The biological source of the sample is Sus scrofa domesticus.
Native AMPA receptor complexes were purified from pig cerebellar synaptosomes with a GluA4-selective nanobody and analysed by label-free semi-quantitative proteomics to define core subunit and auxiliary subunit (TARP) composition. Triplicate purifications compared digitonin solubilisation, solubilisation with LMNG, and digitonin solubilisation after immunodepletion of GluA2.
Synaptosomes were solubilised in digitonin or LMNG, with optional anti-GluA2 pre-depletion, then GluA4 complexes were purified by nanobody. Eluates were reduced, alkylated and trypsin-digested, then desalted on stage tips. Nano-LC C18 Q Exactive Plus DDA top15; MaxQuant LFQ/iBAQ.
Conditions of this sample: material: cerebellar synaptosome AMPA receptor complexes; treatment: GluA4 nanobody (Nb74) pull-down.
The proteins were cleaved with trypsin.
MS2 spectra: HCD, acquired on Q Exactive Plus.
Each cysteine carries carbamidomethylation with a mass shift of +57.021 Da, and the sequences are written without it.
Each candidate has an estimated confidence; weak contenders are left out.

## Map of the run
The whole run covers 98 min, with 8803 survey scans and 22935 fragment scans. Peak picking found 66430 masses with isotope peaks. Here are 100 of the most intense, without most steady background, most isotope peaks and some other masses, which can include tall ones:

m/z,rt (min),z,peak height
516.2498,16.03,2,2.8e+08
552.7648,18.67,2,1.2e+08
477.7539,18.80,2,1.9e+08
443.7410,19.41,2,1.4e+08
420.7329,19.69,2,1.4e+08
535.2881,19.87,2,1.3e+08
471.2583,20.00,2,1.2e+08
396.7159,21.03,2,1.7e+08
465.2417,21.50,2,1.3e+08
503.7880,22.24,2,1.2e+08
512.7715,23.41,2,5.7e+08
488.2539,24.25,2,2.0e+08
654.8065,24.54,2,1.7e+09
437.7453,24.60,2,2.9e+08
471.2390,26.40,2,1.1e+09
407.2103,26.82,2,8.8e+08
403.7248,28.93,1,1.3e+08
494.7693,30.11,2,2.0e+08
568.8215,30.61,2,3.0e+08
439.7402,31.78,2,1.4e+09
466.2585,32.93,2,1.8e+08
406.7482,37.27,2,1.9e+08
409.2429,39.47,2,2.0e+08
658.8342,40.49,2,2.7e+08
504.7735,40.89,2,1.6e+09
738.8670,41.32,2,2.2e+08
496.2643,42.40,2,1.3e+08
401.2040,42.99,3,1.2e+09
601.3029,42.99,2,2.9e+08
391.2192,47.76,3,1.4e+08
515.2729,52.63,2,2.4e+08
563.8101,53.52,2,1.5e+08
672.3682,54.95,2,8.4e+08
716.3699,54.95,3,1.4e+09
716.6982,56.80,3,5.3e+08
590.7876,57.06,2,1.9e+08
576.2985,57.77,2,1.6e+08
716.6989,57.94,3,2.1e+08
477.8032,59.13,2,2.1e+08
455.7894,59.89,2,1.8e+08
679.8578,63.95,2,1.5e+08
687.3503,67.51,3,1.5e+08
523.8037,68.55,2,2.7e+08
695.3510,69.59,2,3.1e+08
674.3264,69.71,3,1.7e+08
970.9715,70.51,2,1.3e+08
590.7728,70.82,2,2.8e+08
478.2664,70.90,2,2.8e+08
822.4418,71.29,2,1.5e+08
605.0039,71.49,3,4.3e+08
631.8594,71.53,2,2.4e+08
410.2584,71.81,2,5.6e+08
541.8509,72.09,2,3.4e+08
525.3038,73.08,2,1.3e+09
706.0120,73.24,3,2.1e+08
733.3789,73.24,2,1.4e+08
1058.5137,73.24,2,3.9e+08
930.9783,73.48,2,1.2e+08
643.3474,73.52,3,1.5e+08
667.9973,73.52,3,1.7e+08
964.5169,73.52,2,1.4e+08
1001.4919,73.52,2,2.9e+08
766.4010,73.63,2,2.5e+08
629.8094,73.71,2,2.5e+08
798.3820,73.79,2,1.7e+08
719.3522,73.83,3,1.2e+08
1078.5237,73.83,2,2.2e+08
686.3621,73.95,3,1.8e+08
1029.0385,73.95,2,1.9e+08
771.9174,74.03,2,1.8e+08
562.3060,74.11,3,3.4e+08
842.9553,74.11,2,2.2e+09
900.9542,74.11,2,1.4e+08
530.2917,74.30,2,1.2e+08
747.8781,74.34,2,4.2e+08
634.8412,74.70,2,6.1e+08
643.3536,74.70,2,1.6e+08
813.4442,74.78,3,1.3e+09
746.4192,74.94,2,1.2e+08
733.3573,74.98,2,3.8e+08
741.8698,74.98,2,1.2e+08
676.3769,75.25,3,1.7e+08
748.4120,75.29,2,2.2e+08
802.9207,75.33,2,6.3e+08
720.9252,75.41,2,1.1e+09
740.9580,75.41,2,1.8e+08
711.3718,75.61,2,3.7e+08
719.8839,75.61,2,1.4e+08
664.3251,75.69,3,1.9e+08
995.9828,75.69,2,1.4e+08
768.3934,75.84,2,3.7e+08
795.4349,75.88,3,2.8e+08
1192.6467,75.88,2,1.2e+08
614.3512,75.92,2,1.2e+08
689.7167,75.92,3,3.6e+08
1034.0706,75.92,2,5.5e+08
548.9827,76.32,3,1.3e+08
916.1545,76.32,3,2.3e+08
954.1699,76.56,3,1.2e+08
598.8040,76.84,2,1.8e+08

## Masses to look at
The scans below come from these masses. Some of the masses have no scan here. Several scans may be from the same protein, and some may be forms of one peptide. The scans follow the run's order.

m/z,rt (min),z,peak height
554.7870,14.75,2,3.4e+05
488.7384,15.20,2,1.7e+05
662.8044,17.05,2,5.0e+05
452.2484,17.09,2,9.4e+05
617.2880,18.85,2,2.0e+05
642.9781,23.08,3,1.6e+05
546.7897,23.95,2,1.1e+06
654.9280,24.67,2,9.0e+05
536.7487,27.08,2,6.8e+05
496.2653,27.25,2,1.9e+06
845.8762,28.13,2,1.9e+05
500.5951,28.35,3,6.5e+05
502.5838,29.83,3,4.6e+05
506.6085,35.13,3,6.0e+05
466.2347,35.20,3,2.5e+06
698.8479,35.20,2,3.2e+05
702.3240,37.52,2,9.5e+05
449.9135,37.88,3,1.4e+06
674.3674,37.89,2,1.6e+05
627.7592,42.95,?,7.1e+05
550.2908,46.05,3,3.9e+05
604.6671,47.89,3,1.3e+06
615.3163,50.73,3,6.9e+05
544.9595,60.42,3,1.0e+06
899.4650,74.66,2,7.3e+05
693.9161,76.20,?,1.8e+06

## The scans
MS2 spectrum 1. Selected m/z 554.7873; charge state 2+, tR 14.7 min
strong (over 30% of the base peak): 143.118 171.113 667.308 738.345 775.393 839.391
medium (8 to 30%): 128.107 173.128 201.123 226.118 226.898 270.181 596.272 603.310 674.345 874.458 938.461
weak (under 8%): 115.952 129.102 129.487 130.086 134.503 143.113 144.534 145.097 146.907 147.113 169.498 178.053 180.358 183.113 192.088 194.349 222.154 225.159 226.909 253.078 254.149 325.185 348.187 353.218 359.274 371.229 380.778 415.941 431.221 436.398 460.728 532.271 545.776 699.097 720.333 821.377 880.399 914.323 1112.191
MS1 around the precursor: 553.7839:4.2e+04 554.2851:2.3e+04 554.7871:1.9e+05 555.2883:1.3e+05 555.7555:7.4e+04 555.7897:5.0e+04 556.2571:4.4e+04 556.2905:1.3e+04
Suggested sequence: AVVTAATM(+15.99)SNK
Conf.: 99%
Next best: none in contention
Source protein: G-protein coupled receptors family 3 profile domain-containing protein (A0A8D1QYJ0)
Marked peaks:
* 147.113 = y1 +K
* 348.187 = y3 +SN
* 596.272 = y5 +TM(+15.99)
* 667.308 = y6 +A
* 738.345 = y7 +A
* 839.391 = y8 +T
* 938.461 = y9 +V
* 171.113 = b2 +AV
* 270.181 = b3 +V
* 371.229 = b4 +T
* 129.102 = y1-H2O
* 130.086 = y1-NH3
* 431.221 = y4-CH4SO
* 532.271 = y5-CH4SO
* 603.310 = y6-CH4SO
* 674.345 = y7-CH4SO
* 720.333 = y7-H2O
* 775.393 = y8-CH4SO
* 821.377 = y8-H2O
* 874.458 = y9-CH4SO
* 460.728 = y9-H2O++
* 353.218 = b4-H2O
* 143.118 = a2
* 545.776 = precursor-H2O++
* 173.128 = int. VT-CO
* 183.113 = int. VT-H2O
* 201.123 = int. VT

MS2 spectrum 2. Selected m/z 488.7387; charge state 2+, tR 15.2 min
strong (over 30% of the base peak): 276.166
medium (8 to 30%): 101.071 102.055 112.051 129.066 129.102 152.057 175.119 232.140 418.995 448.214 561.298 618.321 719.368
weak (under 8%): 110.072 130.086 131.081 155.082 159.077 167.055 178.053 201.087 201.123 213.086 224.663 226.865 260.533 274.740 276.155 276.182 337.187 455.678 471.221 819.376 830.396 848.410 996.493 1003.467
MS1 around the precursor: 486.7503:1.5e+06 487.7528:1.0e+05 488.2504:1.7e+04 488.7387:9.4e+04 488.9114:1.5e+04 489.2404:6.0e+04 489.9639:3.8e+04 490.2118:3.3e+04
Suggested sequence: GAETGLSEGR
Conf.: 99%
Next best: none in contention
Source protein: Endoplasmic reticulum metallopeptidase 1 (ERMP1, A0A4X1W2V5)
Marked peaks:
* 175.119 = y1 +R
* 232.140 = y2 +G
* 448.214 = y4 +SE
* 561.298 = y5 +L
* 618.321 = y6 +G
* 719.368 = y7 +T
* 848.410 = y8 +E
* 129.066 = b2 +GA
* 830.396 = y8-H2O
* 101.071 = a2
* 102.055 = imm E

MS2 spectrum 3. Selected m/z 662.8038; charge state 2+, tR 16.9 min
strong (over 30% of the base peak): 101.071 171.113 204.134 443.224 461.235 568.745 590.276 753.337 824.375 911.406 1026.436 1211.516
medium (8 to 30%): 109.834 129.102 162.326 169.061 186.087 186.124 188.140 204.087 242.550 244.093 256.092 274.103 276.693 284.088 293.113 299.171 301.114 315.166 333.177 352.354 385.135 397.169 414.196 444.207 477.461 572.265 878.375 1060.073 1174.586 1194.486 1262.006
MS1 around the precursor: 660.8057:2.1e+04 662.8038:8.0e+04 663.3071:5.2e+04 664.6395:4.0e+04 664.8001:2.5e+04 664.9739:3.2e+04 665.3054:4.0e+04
Suggested sequence: IGQDSAYEQEGK
Conf.: 99%
Next best: none in contention
Source protein: G-protein coupled receptors family 3 profile domain-containing protein (A0A8D1QYJ0)
Marked peaks:
* 204.134 = y2 +GK
* 333.177 = y3 +E
* 461.235 = y4 +Q
* 590.276 = y5 +E
* 753.337 = y6 +Y
* 824.375 = y7 +A
* 911.406 = y8 +S
* 1026.436 = y9 +D
* 1211.516 = y11 +GQ
* 171.113 = b2 +IG
* 299.171 = b3 +Q
* 414.196 = b4 +D
* 572.265 = b6 +SA
* 129.102 = y1-H2O
* 186.124 = y2-H2O
* 315.166 = y3-H2O
* 443.224 = y4-H2O
* 444.207 = y4-NH3
* 568.745 = y10-H2O++
* 1194.486 = y11-NH3
* 397.169 = b4-NH3
* 186.087 = int. GQ
* 244.093 = int. QD
* 256.092 = int. DSA-H2O
* 274.103 = int. DSA
* 293.113 = int. YE
* 301.114 = int. GQD
* 101.071 = imm Q

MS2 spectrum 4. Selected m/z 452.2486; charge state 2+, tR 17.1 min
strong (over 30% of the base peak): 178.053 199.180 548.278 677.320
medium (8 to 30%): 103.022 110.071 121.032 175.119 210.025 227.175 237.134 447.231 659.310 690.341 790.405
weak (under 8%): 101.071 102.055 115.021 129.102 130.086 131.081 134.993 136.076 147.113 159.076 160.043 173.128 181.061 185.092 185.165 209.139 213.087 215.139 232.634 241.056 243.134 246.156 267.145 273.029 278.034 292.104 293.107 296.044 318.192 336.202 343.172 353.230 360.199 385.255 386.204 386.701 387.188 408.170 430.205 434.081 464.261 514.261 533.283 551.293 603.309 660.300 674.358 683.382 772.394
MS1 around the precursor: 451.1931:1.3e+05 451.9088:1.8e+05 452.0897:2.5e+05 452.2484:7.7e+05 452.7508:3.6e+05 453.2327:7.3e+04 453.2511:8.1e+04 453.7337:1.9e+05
Suggested sequence: LLETSNAR
Conf.: 99%
Next best: none in contention
Source protein: G-protein coupled receptors family 3 profile domain-containing protein (A0A8D1QYJ0)
Marked peaks:
* 175.119 = y1 +R
* 246.156 = y2 +A
* 360.199 = y3 +N
* 447.231 = y4 +S
* 548.278 = y5 +T
* 677.320 = y6 +E
* 790.405 = y7 +L
* 227.175 = b2 +LL
* 343.172 = y3-NH3
* 430.205 = y4-NH3
* 659.310 = y6-H2O
* 660.300 = y6-NH3
* 772.394 = y7-H2O
* 386.701 = y7-H2O++
* 199.180 = a2
* 215.139 = int. LE-CO
* 243.134 = int. LE
* 102.055 = imm E
Probable second peptide in the scan: HVVQSISAQQEK/3 at m/z 451.91, with y1 147.113, b2 237.134, b3 336.202, b4 464.261, b5 551.293, y5 603.309, y6 690.341

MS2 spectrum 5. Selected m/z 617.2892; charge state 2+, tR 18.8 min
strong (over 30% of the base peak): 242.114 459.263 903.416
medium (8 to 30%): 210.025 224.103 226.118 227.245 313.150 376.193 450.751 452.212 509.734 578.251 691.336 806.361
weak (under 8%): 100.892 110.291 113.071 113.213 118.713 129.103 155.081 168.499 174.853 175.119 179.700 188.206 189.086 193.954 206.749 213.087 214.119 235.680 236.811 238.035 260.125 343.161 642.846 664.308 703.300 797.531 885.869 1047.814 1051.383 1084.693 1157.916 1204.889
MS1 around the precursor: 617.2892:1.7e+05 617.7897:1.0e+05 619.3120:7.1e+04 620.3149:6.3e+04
Suggested sequence: ASTAPDLSDNSR
Conf.: 99%
Next best: none in contention
Source protein: G-protein coupled receptors family 3 profile domain-containing protein (A0A8D1QYJ0)
Marked peaks:
* 175.119 = y1 +R
* 376.193 = y3 +NS
* 578.251 = y5 +SD
* 691.336 = y6 +L
* 806.361 = y7 +D
* 903.416 = y8 +P
* 452.212 = y8++
* 260.125 = b3 +AST
* 242.114 = b3-H2O
* 313.150 = b4-H2O
* 189.086 = int. ST
* 213.087 = int. PD

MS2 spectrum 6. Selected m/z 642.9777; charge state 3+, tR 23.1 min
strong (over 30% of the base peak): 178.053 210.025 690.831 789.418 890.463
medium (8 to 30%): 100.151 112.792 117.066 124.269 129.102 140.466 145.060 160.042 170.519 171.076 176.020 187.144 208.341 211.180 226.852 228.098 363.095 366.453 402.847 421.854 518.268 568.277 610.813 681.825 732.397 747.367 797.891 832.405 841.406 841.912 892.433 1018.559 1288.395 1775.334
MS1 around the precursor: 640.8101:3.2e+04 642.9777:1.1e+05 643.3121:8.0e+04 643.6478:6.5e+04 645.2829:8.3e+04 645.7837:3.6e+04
Suggested sequence: GSTSTICSDKTGTLTQNR
Conf.: 99%
Next best: none in contention
Source protein: Sodium/potassium-transporting ATPase subunit alpha-2 (ATP1A2, D2WKD8) (or a close relative)
Marked peaks:
* 518.268 = y4
* 732.397 = y6 +TL
* 789.418 = y7 +G
* 890.463 = y8 +T
* 1018.559 = y9 +K
* 610.813 = y11++ +SD
* 690.831 = y12++ +C
* 747.367 = y13++ +I
* 797.891 = y14++ +T
* 841.406 = y15++ +S
* 145.060 = b2 +GS
* 681.825 = y12-H2O++
* 832.405 = y15-H2O++
* 228.098 = b3-H2O
* 117.066 = a2
* 363.095 = int. CSD
* 841.912 = y15++ 13C

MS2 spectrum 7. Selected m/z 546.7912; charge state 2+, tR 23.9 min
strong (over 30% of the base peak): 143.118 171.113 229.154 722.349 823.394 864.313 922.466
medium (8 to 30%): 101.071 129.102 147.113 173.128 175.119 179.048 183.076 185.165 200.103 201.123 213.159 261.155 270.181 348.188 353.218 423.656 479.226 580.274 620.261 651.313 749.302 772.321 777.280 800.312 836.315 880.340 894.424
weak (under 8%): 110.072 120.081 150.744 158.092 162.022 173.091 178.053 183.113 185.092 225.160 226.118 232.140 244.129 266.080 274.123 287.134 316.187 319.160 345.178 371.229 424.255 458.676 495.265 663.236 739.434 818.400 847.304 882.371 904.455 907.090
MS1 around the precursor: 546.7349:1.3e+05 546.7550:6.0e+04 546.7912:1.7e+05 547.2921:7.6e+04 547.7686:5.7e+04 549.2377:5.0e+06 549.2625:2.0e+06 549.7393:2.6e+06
Against scan 1, this peptide measures about 15.99 Da lighter. The peaks in common include that scan's b2, b3, b4, y1 and y3. Moved by the same mass: that scan's y5 to 580.274, y6 to 651.313, y7 to 722.349, y8 to 823.394, y9 to 922.466.
Suggested sequence: AVVTAATMSNK
Conf.: 99%
Next best: none in contention
Source protein: G-protein coupled receptors family 3 profile domain-containing protein (A0A8D1QYJ0)
Marked peaks:
* 147.113 = y1 +K
* 261.155 = y2 +N
* 348.188 = y3 +S
* 479.226 = y4 +M
* 580.274 = y5 +T
* 651.313 = y6 +A
* 722.349 = y7 +A
* 823.394 = y8 +T
* 922.466 = y9 +V
* 171.113 = b2 +AV
* 270.181 = b3 +V
* 371.229 = b4 +T
* 129.102 = y1-H2O
* 244.129 = y2-NH3
* 904.455 = y9-H2O
* 353.218 = b4-H2O
* 424.255 = b5-H2O
* 143.118 = a2
* 173.091 = int. TA
* 173.128 = int. VT-CO
* 183.113 = int. VT-H2O
* 201.123 = int. VT
* 345.178 = int. TAAT

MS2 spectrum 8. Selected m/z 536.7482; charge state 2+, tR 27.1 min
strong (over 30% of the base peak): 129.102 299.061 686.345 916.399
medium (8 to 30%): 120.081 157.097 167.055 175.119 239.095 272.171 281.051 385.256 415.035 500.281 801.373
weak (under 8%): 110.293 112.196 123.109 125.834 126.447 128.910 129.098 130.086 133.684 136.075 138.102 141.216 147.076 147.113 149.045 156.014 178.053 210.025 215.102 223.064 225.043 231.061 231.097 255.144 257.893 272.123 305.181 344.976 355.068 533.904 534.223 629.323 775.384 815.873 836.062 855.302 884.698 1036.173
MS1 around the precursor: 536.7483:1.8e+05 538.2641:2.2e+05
Suggested sequence: GVDDGEDIPR
Conf.: 99%
Next best: none in contention
Source protein: IQ motif and Sec7 domain ArfGEF 1 (IQSEC1, A0A4X1U1Q3)
Marked peaks:
* 175.119 = y1 +R
* 272.171 = y2 +P
* 385.256 = y3 +I
* 500.281 = y4 +D
* 629.323 = y5 +E
* 686.345 = y6 +G
* 801.373 = y7 +D
* 916.399 = y8 +D
* 157.097 = b2 +GV
* 272.123 = b3 +D
* 255.144 = y2-NH3
* 129.102 = a2
* 215.102 = int. VD
* 231.061 = int. DD

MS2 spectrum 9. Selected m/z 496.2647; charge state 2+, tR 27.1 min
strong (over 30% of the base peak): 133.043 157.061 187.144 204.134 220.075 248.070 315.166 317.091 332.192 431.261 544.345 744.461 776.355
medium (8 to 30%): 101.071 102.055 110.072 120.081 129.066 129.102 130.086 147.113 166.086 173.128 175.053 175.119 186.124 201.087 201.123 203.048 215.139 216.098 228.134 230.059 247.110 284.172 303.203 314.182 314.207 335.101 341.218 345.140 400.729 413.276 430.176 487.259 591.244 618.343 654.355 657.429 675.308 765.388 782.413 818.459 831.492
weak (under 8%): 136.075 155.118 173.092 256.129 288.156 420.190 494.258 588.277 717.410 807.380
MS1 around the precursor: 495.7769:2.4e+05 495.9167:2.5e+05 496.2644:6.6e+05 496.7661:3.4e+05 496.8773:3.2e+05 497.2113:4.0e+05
Suggested sequence: CSSILVQGK
Conf.: 99%
Next best: none in contention
Source protein: Sodium/potassium-transporting ATPase subunit alpha-2 (ATP1A2, D2WKD8)
Marked peaks:
* 147.113 = y1 +K
* 204.134 = y2 +G
* 332.192 = y3 +Q
* 431.261 = y4 +V
* 544.345 = y5 +L
* 657.429 = y6 +I
* 744.461 = y7 +S
* 831.492 = y8 +S
* 248.070 = b2 +CS
* 335.101 = b3 +S
* 129.102 = y1-H2O
* 130.086 = y1-NH3
* 186.124 = y2-H2O
* 314.182 = y3-H2O
* 315.166 = y3-NH3
* 230.059 = b2-H2O
* 317.091 = b3-H2O
* 430.176 = b4-H2O
* 133.043 = a1
* 220.075 = a2
* 487.259 = precursor-H2O++
* 173.128 = int. SI-CO
* 201.123 = int. SI
* 228.134 = int. VQ
* 288.156 = int. SSI
* 314.207 = int. SIL
* 341.218 = int. LVQ
* 413.276 = int. SILV
* 101.071 = imm Q

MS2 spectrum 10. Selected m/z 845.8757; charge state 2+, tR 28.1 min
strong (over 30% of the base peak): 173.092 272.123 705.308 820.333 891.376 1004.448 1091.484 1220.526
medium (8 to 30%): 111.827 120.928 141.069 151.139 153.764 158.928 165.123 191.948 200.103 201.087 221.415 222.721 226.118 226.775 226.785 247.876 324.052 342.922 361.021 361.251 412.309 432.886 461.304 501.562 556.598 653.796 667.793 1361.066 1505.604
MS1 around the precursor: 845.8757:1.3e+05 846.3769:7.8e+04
Suggested sequence: EAAAQESLADACGGGGAR
Conf.: 90%
Next best: none in contention
Source protein: Endoplasmic reticulum metallopeptidase 1 (ERMP1, A0A4X1W2V5)
Marked peaks:
* 705.308 = y8
* 820.333 = y9 +D
* 891.376 = y10 +A
* 1004.448 = y11 +L
* 1091.484 = y12 +S
* 1220.526 = y13 +E
* 201.087 = b2 +EA
* 272.123 = b3 +A
* 173.092 = a2
* 200.103 = int. AQ

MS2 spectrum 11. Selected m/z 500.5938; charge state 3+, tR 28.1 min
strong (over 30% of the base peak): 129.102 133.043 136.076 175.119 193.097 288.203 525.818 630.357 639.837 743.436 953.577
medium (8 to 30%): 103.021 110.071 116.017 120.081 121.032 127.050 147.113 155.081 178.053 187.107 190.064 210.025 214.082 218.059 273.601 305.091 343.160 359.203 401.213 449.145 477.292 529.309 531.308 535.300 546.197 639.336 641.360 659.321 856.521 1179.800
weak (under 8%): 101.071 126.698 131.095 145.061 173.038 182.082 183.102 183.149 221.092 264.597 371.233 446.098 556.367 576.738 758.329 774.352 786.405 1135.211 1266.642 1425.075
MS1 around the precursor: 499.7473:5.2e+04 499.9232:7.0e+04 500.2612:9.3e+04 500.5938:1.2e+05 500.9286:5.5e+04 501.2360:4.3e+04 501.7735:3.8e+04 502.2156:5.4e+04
Suggested sequence: CGSGSPPIITKPER at M+1
Conf.: 99%
Next best: none in contention
Source protein: G-protein coupled receptors family 3 profile domain-containing protein (A0A8D1QYJ0)
Marked peaks:
* 175.119 = y1 +R
* 401.213 = y3 +PE
* 529.309 = y4 +K
* 630.357 = y5 +T
* 743.436 = y6 +I
* 856.521 = y7 +I
* 953.577 = y8 +P
* 477.292 = y8++
* 525.818 = y9++ +P
* 641.360 = y12++ +SGS
* 218.059 = b2 +CG
* 305.091 = b3 +S
* 449.145 = b5 +GS
* 546.197 = b6 +P
* 133.043 = a1
* 190.064 = a2
* 127.050 = int. GS-H2O
* 145.061 = int. GS

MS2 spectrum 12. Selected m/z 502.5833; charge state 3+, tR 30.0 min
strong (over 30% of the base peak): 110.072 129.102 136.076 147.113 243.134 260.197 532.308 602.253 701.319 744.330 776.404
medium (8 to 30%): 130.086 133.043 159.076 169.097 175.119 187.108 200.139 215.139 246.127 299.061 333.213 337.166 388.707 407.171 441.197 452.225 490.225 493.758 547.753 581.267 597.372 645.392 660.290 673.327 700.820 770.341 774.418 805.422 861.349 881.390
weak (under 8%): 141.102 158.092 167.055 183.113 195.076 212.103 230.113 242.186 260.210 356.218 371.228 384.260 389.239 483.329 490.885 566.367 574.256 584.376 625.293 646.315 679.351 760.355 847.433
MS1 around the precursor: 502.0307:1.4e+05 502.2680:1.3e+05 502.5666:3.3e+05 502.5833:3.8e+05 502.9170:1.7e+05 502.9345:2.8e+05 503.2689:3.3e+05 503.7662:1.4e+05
Suggested sequence: SREDGGVCIAQSVK
Conf.: 90%
Next best: none in contention
Source protein: G-protein coupled receptors family 3 profile domain-containing protein (A0A8D1QYJ0)
Marked peaks:
* 147.113 = y1 +K
* 333.213 = y3 +SV
* 532.308 = y5 +AQ
* 645.392 = y6 +I
* 805.422 = y7 +C
* 602.253 = b6
* 701.319 = b7 +V
* 861.349 = b8 +C
* 129.102 = y1-H2O
* 130.086 = y1-NH3
* 574.256 = a6
* 673.327 = a7
* 133.043 = imm C(cam)
Probable second peptide in the scan: KLAAVTYNGVDNNK/3 at m/z 502.93, with b2 242.186, b4 384.260, b5 483.329, y4 490.225, b6 584.376, y6 646.315, y7 760.355

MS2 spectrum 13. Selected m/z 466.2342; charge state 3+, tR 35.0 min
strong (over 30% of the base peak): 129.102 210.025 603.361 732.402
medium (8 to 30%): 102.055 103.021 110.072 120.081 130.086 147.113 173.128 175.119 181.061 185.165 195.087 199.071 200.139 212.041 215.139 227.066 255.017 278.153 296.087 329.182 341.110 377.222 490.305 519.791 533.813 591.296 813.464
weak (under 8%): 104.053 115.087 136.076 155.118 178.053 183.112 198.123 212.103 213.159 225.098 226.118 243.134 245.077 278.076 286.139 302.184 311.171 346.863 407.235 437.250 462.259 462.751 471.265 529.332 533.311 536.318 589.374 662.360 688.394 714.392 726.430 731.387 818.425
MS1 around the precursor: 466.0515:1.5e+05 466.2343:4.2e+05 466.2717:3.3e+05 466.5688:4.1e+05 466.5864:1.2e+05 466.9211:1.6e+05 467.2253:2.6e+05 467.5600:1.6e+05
Suggested sequence: EDNPQSHVLVMK
Conf.: 99%
Next best: none in contention
Source protein: Sodium/potassium-transporting ATPase subunit alpha-2 (ATP1A2, D2WKD8)
Marked peaks:
* 147.113 = y1 +K
* 278.153 = y2 +M
* 377.222 = y3 +V
* 490.305 = y4 +L
* 589.374 = y5 +V
* 726.430 = y6 +H
* 813.464 = y7 +S
* 407.235 = y7++
* 471.265 = y8++ +Q
* 519.791 = y9++ +P
* 346.863 = y9+++
* 245.077 = b2 +ED
* 129.102 = y1-H2O
* 130.086 = y1-NH3
* 462.259 = y8-H2O++
* 462.751 = y8-NH3++
* 227.066 = b2-H2O
* 341.110 = b3-H2O
* 102.055 = a1
* 437.250 = int. SHVL
* 662.360 = int. PQSHVL
* 104.053 = imm M
* 110.072 = imm H

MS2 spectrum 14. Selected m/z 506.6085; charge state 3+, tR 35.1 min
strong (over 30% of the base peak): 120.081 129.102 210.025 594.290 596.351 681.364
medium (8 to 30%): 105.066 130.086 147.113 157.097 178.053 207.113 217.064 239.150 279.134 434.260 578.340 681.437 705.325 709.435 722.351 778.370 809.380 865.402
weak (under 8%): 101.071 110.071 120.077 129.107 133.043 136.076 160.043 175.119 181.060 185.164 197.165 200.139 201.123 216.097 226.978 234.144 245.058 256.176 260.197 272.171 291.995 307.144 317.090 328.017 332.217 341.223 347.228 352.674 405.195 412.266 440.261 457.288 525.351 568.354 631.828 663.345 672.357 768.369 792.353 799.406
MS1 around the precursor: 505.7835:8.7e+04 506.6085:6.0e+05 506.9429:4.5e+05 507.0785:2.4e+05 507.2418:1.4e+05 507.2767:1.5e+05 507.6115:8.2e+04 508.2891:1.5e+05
Suggested sequence: GVVRPSISQCSSLK
Conf.: 99%
Next best: none in contention
Source protein: IQ motif and Sec7 domain ArfGEF 1 (IQSEC1, A0A4X1U1Q3)
Marked peaks:
* 147.113 = y1 +K
* 260.197 = y2 +L
* 347.228 = y3 +S
* 434.260 = y4 +S
* 594.290 = y5 +C
* 722.351 = y6 +Q
* 809.380 = y7 +S
* 405.195 = y7++
* 631.828 = y11++
* 681.364 = y12++ +V
* 157.097 = b2 +GV
* 412.266 = b4 +VR
* 596.351 = b6 +PS
* 709.435 = b7 +I
* 130.086 = y1-NH3
* 705.325 = y6-NH3
* 352.674 = y6-H2O++
* 792.353 = y7-NH3
* 672.357 = y12-H2O++
* 578.340 = b6-H2O
* 129.102 = a2
* 568.354 = a6
* 681.437 = a7
* 201.123 = int. SI
* 216.097 = int. SQ
* 256.176 = int. VR
* 440.261 = int. VRPS
* 101.071 = imm Q
* 133.043 = imm C(cam)

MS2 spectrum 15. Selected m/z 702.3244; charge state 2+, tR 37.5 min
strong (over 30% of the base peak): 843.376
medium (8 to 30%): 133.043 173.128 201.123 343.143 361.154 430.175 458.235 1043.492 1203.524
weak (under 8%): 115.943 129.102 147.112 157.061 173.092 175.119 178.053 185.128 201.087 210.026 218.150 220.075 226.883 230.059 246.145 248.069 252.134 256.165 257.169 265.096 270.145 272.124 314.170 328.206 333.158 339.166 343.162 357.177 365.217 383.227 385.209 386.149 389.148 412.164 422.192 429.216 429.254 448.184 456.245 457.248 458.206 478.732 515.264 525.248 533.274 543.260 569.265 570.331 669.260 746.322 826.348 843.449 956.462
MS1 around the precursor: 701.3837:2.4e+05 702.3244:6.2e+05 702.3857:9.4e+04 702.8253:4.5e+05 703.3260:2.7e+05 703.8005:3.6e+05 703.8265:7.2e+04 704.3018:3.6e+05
Suggested sequence: SICSLPCQPGER
Conf.: 99%
Next best: none in contention
Source protein: G-protein coupled receptors family 3 profile domain-containing protein (A0A8D1QYJ0)
Marked peaks:
* 175.119 = y1 +R
* 458.235 = y4 +PGE
* 746.322 = y6 +CQ
* 843.376 = y7 +P
* 422.192 = y7++
* 956.462 = y8 +L
* 478.732 = y8++
* 1043.492 = y9 +S
* 1203.524 = y10 +C
* 201.123 = b2 +SI
* 361.154 = b3 +C
* 448.184 = b4 +S
* 569.265 = y5-NH3
* 826.348 = y7-NH3
* 343.143 = b3-H2O
* 430.175 = b4-H2O
* 543.260 = b5-H2O
* 173.128 = a2
* 333.158 = a3
* 220.075 = int. CS-CO
* 230.059 = int. CS-H2O
* 248.069 = int. CS
* 386.149 = int. PCQ
* 458.206 = int. CSLP
* 133.043 = imm C(cam)

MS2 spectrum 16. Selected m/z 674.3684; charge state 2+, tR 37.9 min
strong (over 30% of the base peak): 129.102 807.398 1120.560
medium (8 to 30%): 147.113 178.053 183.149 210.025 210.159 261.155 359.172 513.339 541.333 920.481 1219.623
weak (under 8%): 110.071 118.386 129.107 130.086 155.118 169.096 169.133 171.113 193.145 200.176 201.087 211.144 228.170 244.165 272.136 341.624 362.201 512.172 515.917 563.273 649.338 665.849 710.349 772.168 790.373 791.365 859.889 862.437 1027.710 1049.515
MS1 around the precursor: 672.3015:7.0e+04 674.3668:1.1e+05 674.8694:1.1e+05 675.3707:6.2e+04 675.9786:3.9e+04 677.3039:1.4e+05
Suggested sequence: KVAEIPFNSTNK
Conf.: 99%
Next best: none in contention
Source protein: Sodium/potassium-transporting ATPase subunit alpha-2 (ATP1A2, D2WKD8)
Marked peaks:
* 147.113 = y1 +K
* 261.155 = y2 +N
* 362.201 = y3 +T
* 563.273 = y5 +NS
* 710.349 = y6 +F
* 807.398 = y7 +P
* 920.481 = y8 +I
* 1049.515 = y9 +E
* 1120.560 = y10 +A
* 1219.623 = y11 +V
* 228.170 = b2 +KV
* 541.333 = b5 +AEI
* 129.102 = y1-H2O
* 130.086 = y1-NH3
* 790.373 = y7-NH3
* 210.159 = b2-H2O
* 211.144 = b2-NH3
* 200.176 = a2
* 513.339 = a5
* 665.849 = precursor-NH3++
* 171.113 = int. VA
* 201.087 = int. AE
* 359.172 = int. PFN

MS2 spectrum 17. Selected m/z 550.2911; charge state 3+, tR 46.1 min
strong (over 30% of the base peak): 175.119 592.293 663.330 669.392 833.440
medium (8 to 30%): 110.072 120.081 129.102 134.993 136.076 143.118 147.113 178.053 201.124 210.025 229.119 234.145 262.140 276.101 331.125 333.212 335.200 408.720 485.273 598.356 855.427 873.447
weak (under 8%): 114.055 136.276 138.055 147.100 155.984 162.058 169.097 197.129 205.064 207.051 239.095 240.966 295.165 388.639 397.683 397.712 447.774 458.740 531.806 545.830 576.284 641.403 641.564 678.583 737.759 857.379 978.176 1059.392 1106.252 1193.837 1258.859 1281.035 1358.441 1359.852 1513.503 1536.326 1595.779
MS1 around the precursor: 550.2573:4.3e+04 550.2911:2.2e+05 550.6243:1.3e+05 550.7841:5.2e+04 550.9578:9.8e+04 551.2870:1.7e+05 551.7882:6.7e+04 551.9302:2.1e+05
Suggested sequence: KADIGIAM(+15.99)GIAGSDVSK
Conf.: 99%
Next best: none in contention
Source protein: Sodium/potassium-transporting ATPase subunit alpha-2 (ATP1A2, D2WKD8)
Marked peaks:
* 147.113 = y1 +K
* 234.145 = y2 +S
* 333.212 = y3 +V
* 592.293 = y6 +GSD
* 663.330 = y7 +A
* 833.440 = y9 +GI
* 485.273 = b5
* 598.356 = b6 +I
* 669.392 = b7 +A
* 335.200 = b7++
* 408.720 = b8++ +M(+15.99)
* 873.447 = b9 +G
* 129.102 = y1-H2O
* 201.124 = int. DI-CO
* 205.064 = int. M(+15.99)G
* 229.119 = int. DI
* 276.101 = int. AM(+15.99)G
* 331.125 = int. AGSD

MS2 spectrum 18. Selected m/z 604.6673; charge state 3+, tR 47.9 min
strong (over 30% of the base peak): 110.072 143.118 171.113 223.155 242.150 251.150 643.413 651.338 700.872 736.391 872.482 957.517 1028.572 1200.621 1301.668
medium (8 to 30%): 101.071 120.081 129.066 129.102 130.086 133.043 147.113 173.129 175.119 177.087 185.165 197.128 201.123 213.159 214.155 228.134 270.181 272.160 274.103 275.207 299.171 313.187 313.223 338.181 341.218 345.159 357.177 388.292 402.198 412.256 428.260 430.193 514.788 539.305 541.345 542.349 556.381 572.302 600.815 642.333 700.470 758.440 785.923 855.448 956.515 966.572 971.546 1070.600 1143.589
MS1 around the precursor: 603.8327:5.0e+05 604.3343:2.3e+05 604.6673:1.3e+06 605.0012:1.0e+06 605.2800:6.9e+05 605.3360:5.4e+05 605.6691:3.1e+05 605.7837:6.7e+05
Suggested sequence: GAIVAVTGDGVNDSPALKK
Conf.: 99%
Next best: none in contention
Source protein: Sodium/potassium-transporting ATPase subunit alpha-2 (ATP1A2, D2WKD8) (or a close relative)
Marked peaks:
* 147.113 = y1 +K
* 275.207 = y2 +K
* 388.292 = y3 +L
* 556.381 = y5 +PA
* 643.413 = y6 +S
* 758.440 = y7 +D
* 872.482 = y8 +N
* 971.546 = y9 +V
* 1028.572 = y10 +G
* 514.788 = y10++
* 1143.589 = y11 +D
* 572.302 = y11++
* 1200.621 = y12 +G
* 600.815 = y12++
* 1301.668 = y13 +T
* 651.338 = y13++
* 700.872 = y14++ +V
* 736.391 = y15++ +A
* 785.923 = y16++ +V
* 129.066 = b2 +GA
* 242.150 = b3 +I
* 341.218 = b4 +V
* 412.256 = b5 +A
* 129.102 = y1-H2O
* 130.086 = y1-NH3
* 270.181 = y5-NH3++
* 642.333 = y13-H2O++
* 101.071 = a2
* 214.155 = a3
* 313.223 = a4
* 143.118 = int. VA-CO
* 171.113 = int. VA
* 173.129 = int. VT-CO
* 185.165 = int. IV-CO
* 201.123 = int. VT
* 213.159 = int. IV
* 272.160 = int. AVT
* 274.103 = int. TGD

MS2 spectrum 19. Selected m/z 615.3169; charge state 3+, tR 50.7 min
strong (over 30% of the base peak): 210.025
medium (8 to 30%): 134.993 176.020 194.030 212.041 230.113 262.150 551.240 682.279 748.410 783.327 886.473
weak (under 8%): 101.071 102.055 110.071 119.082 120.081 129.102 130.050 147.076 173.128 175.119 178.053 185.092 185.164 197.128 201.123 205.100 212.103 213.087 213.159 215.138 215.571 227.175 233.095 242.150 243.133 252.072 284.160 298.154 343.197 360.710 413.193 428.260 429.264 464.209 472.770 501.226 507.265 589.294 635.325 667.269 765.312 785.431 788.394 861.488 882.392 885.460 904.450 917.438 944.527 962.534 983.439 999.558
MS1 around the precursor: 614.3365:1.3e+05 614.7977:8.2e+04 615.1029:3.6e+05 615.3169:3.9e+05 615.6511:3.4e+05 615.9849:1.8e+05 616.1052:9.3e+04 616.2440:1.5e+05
Suggested sequence: LQQHQLITVTMSSDSR
Conf.: 99%
Next best: none in contention
Source protein: Dihydrolipoamide acetyltransferase component of pyruvate dehydrogenase complex (A0A8D1H897)
Marked peaks:
* 175.119 = y1 +R
* 262.150 = y2 +S
* 464.209 = y4 +SD
* 551.240 = y5 +S
* 682.279 = y6 +M
* 783.327 = y7 +T
* 882.392 = y8 +V
* 983.439 = y9 +T
* 242.150 = b2 +LQ
* 507.265 = b4 +QH
* 635.325 = b5 +Q
* 748.410 = b6 +L
* 861.488 = b7 +I
* 962.534 = b8 +T
* 765.312 = y7-H2O
* 944.527 = b8-H2O
* 472.770 = b8-H2O++
* 101.071 = imm Q
* 110.071 = imm H

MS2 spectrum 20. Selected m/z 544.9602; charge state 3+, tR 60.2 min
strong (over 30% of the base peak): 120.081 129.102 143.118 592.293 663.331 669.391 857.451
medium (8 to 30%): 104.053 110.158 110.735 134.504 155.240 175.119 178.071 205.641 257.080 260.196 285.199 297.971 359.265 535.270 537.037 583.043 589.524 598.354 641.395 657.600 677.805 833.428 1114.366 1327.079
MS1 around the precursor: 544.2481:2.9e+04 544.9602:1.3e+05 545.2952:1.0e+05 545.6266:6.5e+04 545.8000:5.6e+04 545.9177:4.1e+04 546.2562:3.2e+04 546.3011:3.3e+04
Compared with scan 17, the neutral mass is about 15.99 Da lighter. Recurring here: scan 17's b6, b7, y6, y7 and y9. Shifted by that mass: that scan's b9 to 857.451.
Suggested sequence: KADIGIAMGIAGSDVSK
Conf.: 90%
Next best: none in contention
Source protein: Sodium/potassium-transporting ATPase subunit alpha-2 (ATP1A2, D2WKD8)
Marked peaks:
* 535.270 = y5
* 592.293 = y6 +G
* 663.331 = y7 +A
* 833.428 = y9 +GI
* 598.354 = b6
* 669.391 = b7 +A
* 857.451 = b9 +MG
* 129.102 = y1-H2O
* 641.395 = a7
* 104.053 = imm M

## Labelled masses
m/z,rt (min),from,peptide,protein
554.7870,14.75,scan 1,AVVTAATM(+15.99)SNK,G-protein coupled receptors family 3 profile domain-containing protein (A0A8D1QYJ0)
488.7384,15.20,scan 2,GAETGLSEGR,ERMP1
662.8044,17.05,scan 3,IGQDSAYEQEGK,G-protein coupled receptors family 3 profile domain-containing protein (A0A8D1QYJ0)
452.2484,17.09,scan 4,LLETSNAR,G-protein coupled receptors family 3 profile domain-containing protein (A0A8D1QYJ0)
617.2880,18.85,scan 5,ASTAPDLSDNSR,G-protein coupled receptors family 3 profile domain-containing protein (A0A8D1QYJ0)
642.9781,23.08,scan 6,GSTSTICSDKTGTLTQNR,ATP1A2 (or a close relative)
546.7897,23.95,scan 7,AVVTAATMSNK,G-protein coupled receptors family 3 profile domain-containing protein (A0A8D1QYJ0)
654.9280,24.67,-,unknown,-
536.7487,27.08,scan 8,GVDDGEDIPR,IQSEC1
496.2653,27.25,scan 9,CSSILVQGK,ATP1A2
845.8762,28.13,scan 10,EAAAQESLADACGGGGAR,ERMP1
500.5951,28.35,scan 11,CGSGSPPIITKPER at M+1,G-protein coupled receptors family 3 profile domain-containing protein (A0A8D1QYJ0)
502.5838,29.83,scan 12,SREDGGVCIAQSVK,G-protein coupled receptors family 3 profile domain-containing protein (A0A8D1QYJ0)
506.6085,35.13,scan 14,GVVRPSISQCSSLK,IQSEC1
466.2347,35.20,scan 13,EDNPQSHVLVMK,ATP1A2
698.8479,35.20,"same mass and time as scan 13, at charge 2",EDNPQSHVLVMK,ATP1A2
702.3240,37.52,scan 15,SICSLPCQPGER,G-protein coupled receptors family 3 profile domain-containing protein (A0A8D1QYJ0)
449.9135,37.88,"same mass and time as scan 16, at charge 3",KVAEIPFNSTNK,ATP1A2
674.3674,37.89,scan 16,KVAEIPFNSTNK,ATP1A2
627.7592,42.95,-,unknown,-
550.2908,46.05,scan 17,KADIGIAM(+15.99)GIAGSDVSK,ATP1A2
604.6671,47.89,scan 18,GAIVAVTGDGVNDSPALKK,ATP1A2 (or a close relative)
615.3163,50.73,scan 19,LQQHQLITVTMSSDSR,Dihydrolipoamide acetyltransferase component of pyruvate dehydrogenase complex (A0A8D1H897)
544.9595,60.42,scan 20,KADIGIAMGIAGSDVSK,ATP1A2
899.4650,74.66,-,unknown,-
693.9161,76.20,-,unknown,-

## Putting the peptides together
- Scans 1, 3, 4, 5, 7, 11, 12 and 15: 7 peptides of G-protein coupled receptors family 3 profile domain-containing protein (A0A8D1QYJ0). These scans cover residues 136-149, 180-191, 242-255, 272-279, 394-405, 518-529 and 862-872 of its 912 residues.
- Scans 2 and 10: 2 peptides of Endoplasmic reticulum metallopeptidase 1 (ERMP1, A0A4X1W2V5). These scans cover residues 127-144 and 159-168 of its 1000 residues.
- Scans 6, 9, 13, 16, 17, 18 and 20: 6 peptides of Sodium/potassium-transporting ATPase subunit alpha-2 (ATP1A2, D2WKD8). These scans cover residues 366-383, 474-485, 494-505, 515-523 and 706-740 of its 1020 residues. 2 of the peptides could also come from a close relative.
- Scans 8 and 14: 2 peptides of IQ motif and Sec7 domain ArfGEF 1 (IQSEC1, A0A4X1U1Q3). These scans cover residues 717-726 and 910-923 of its 1242 residues.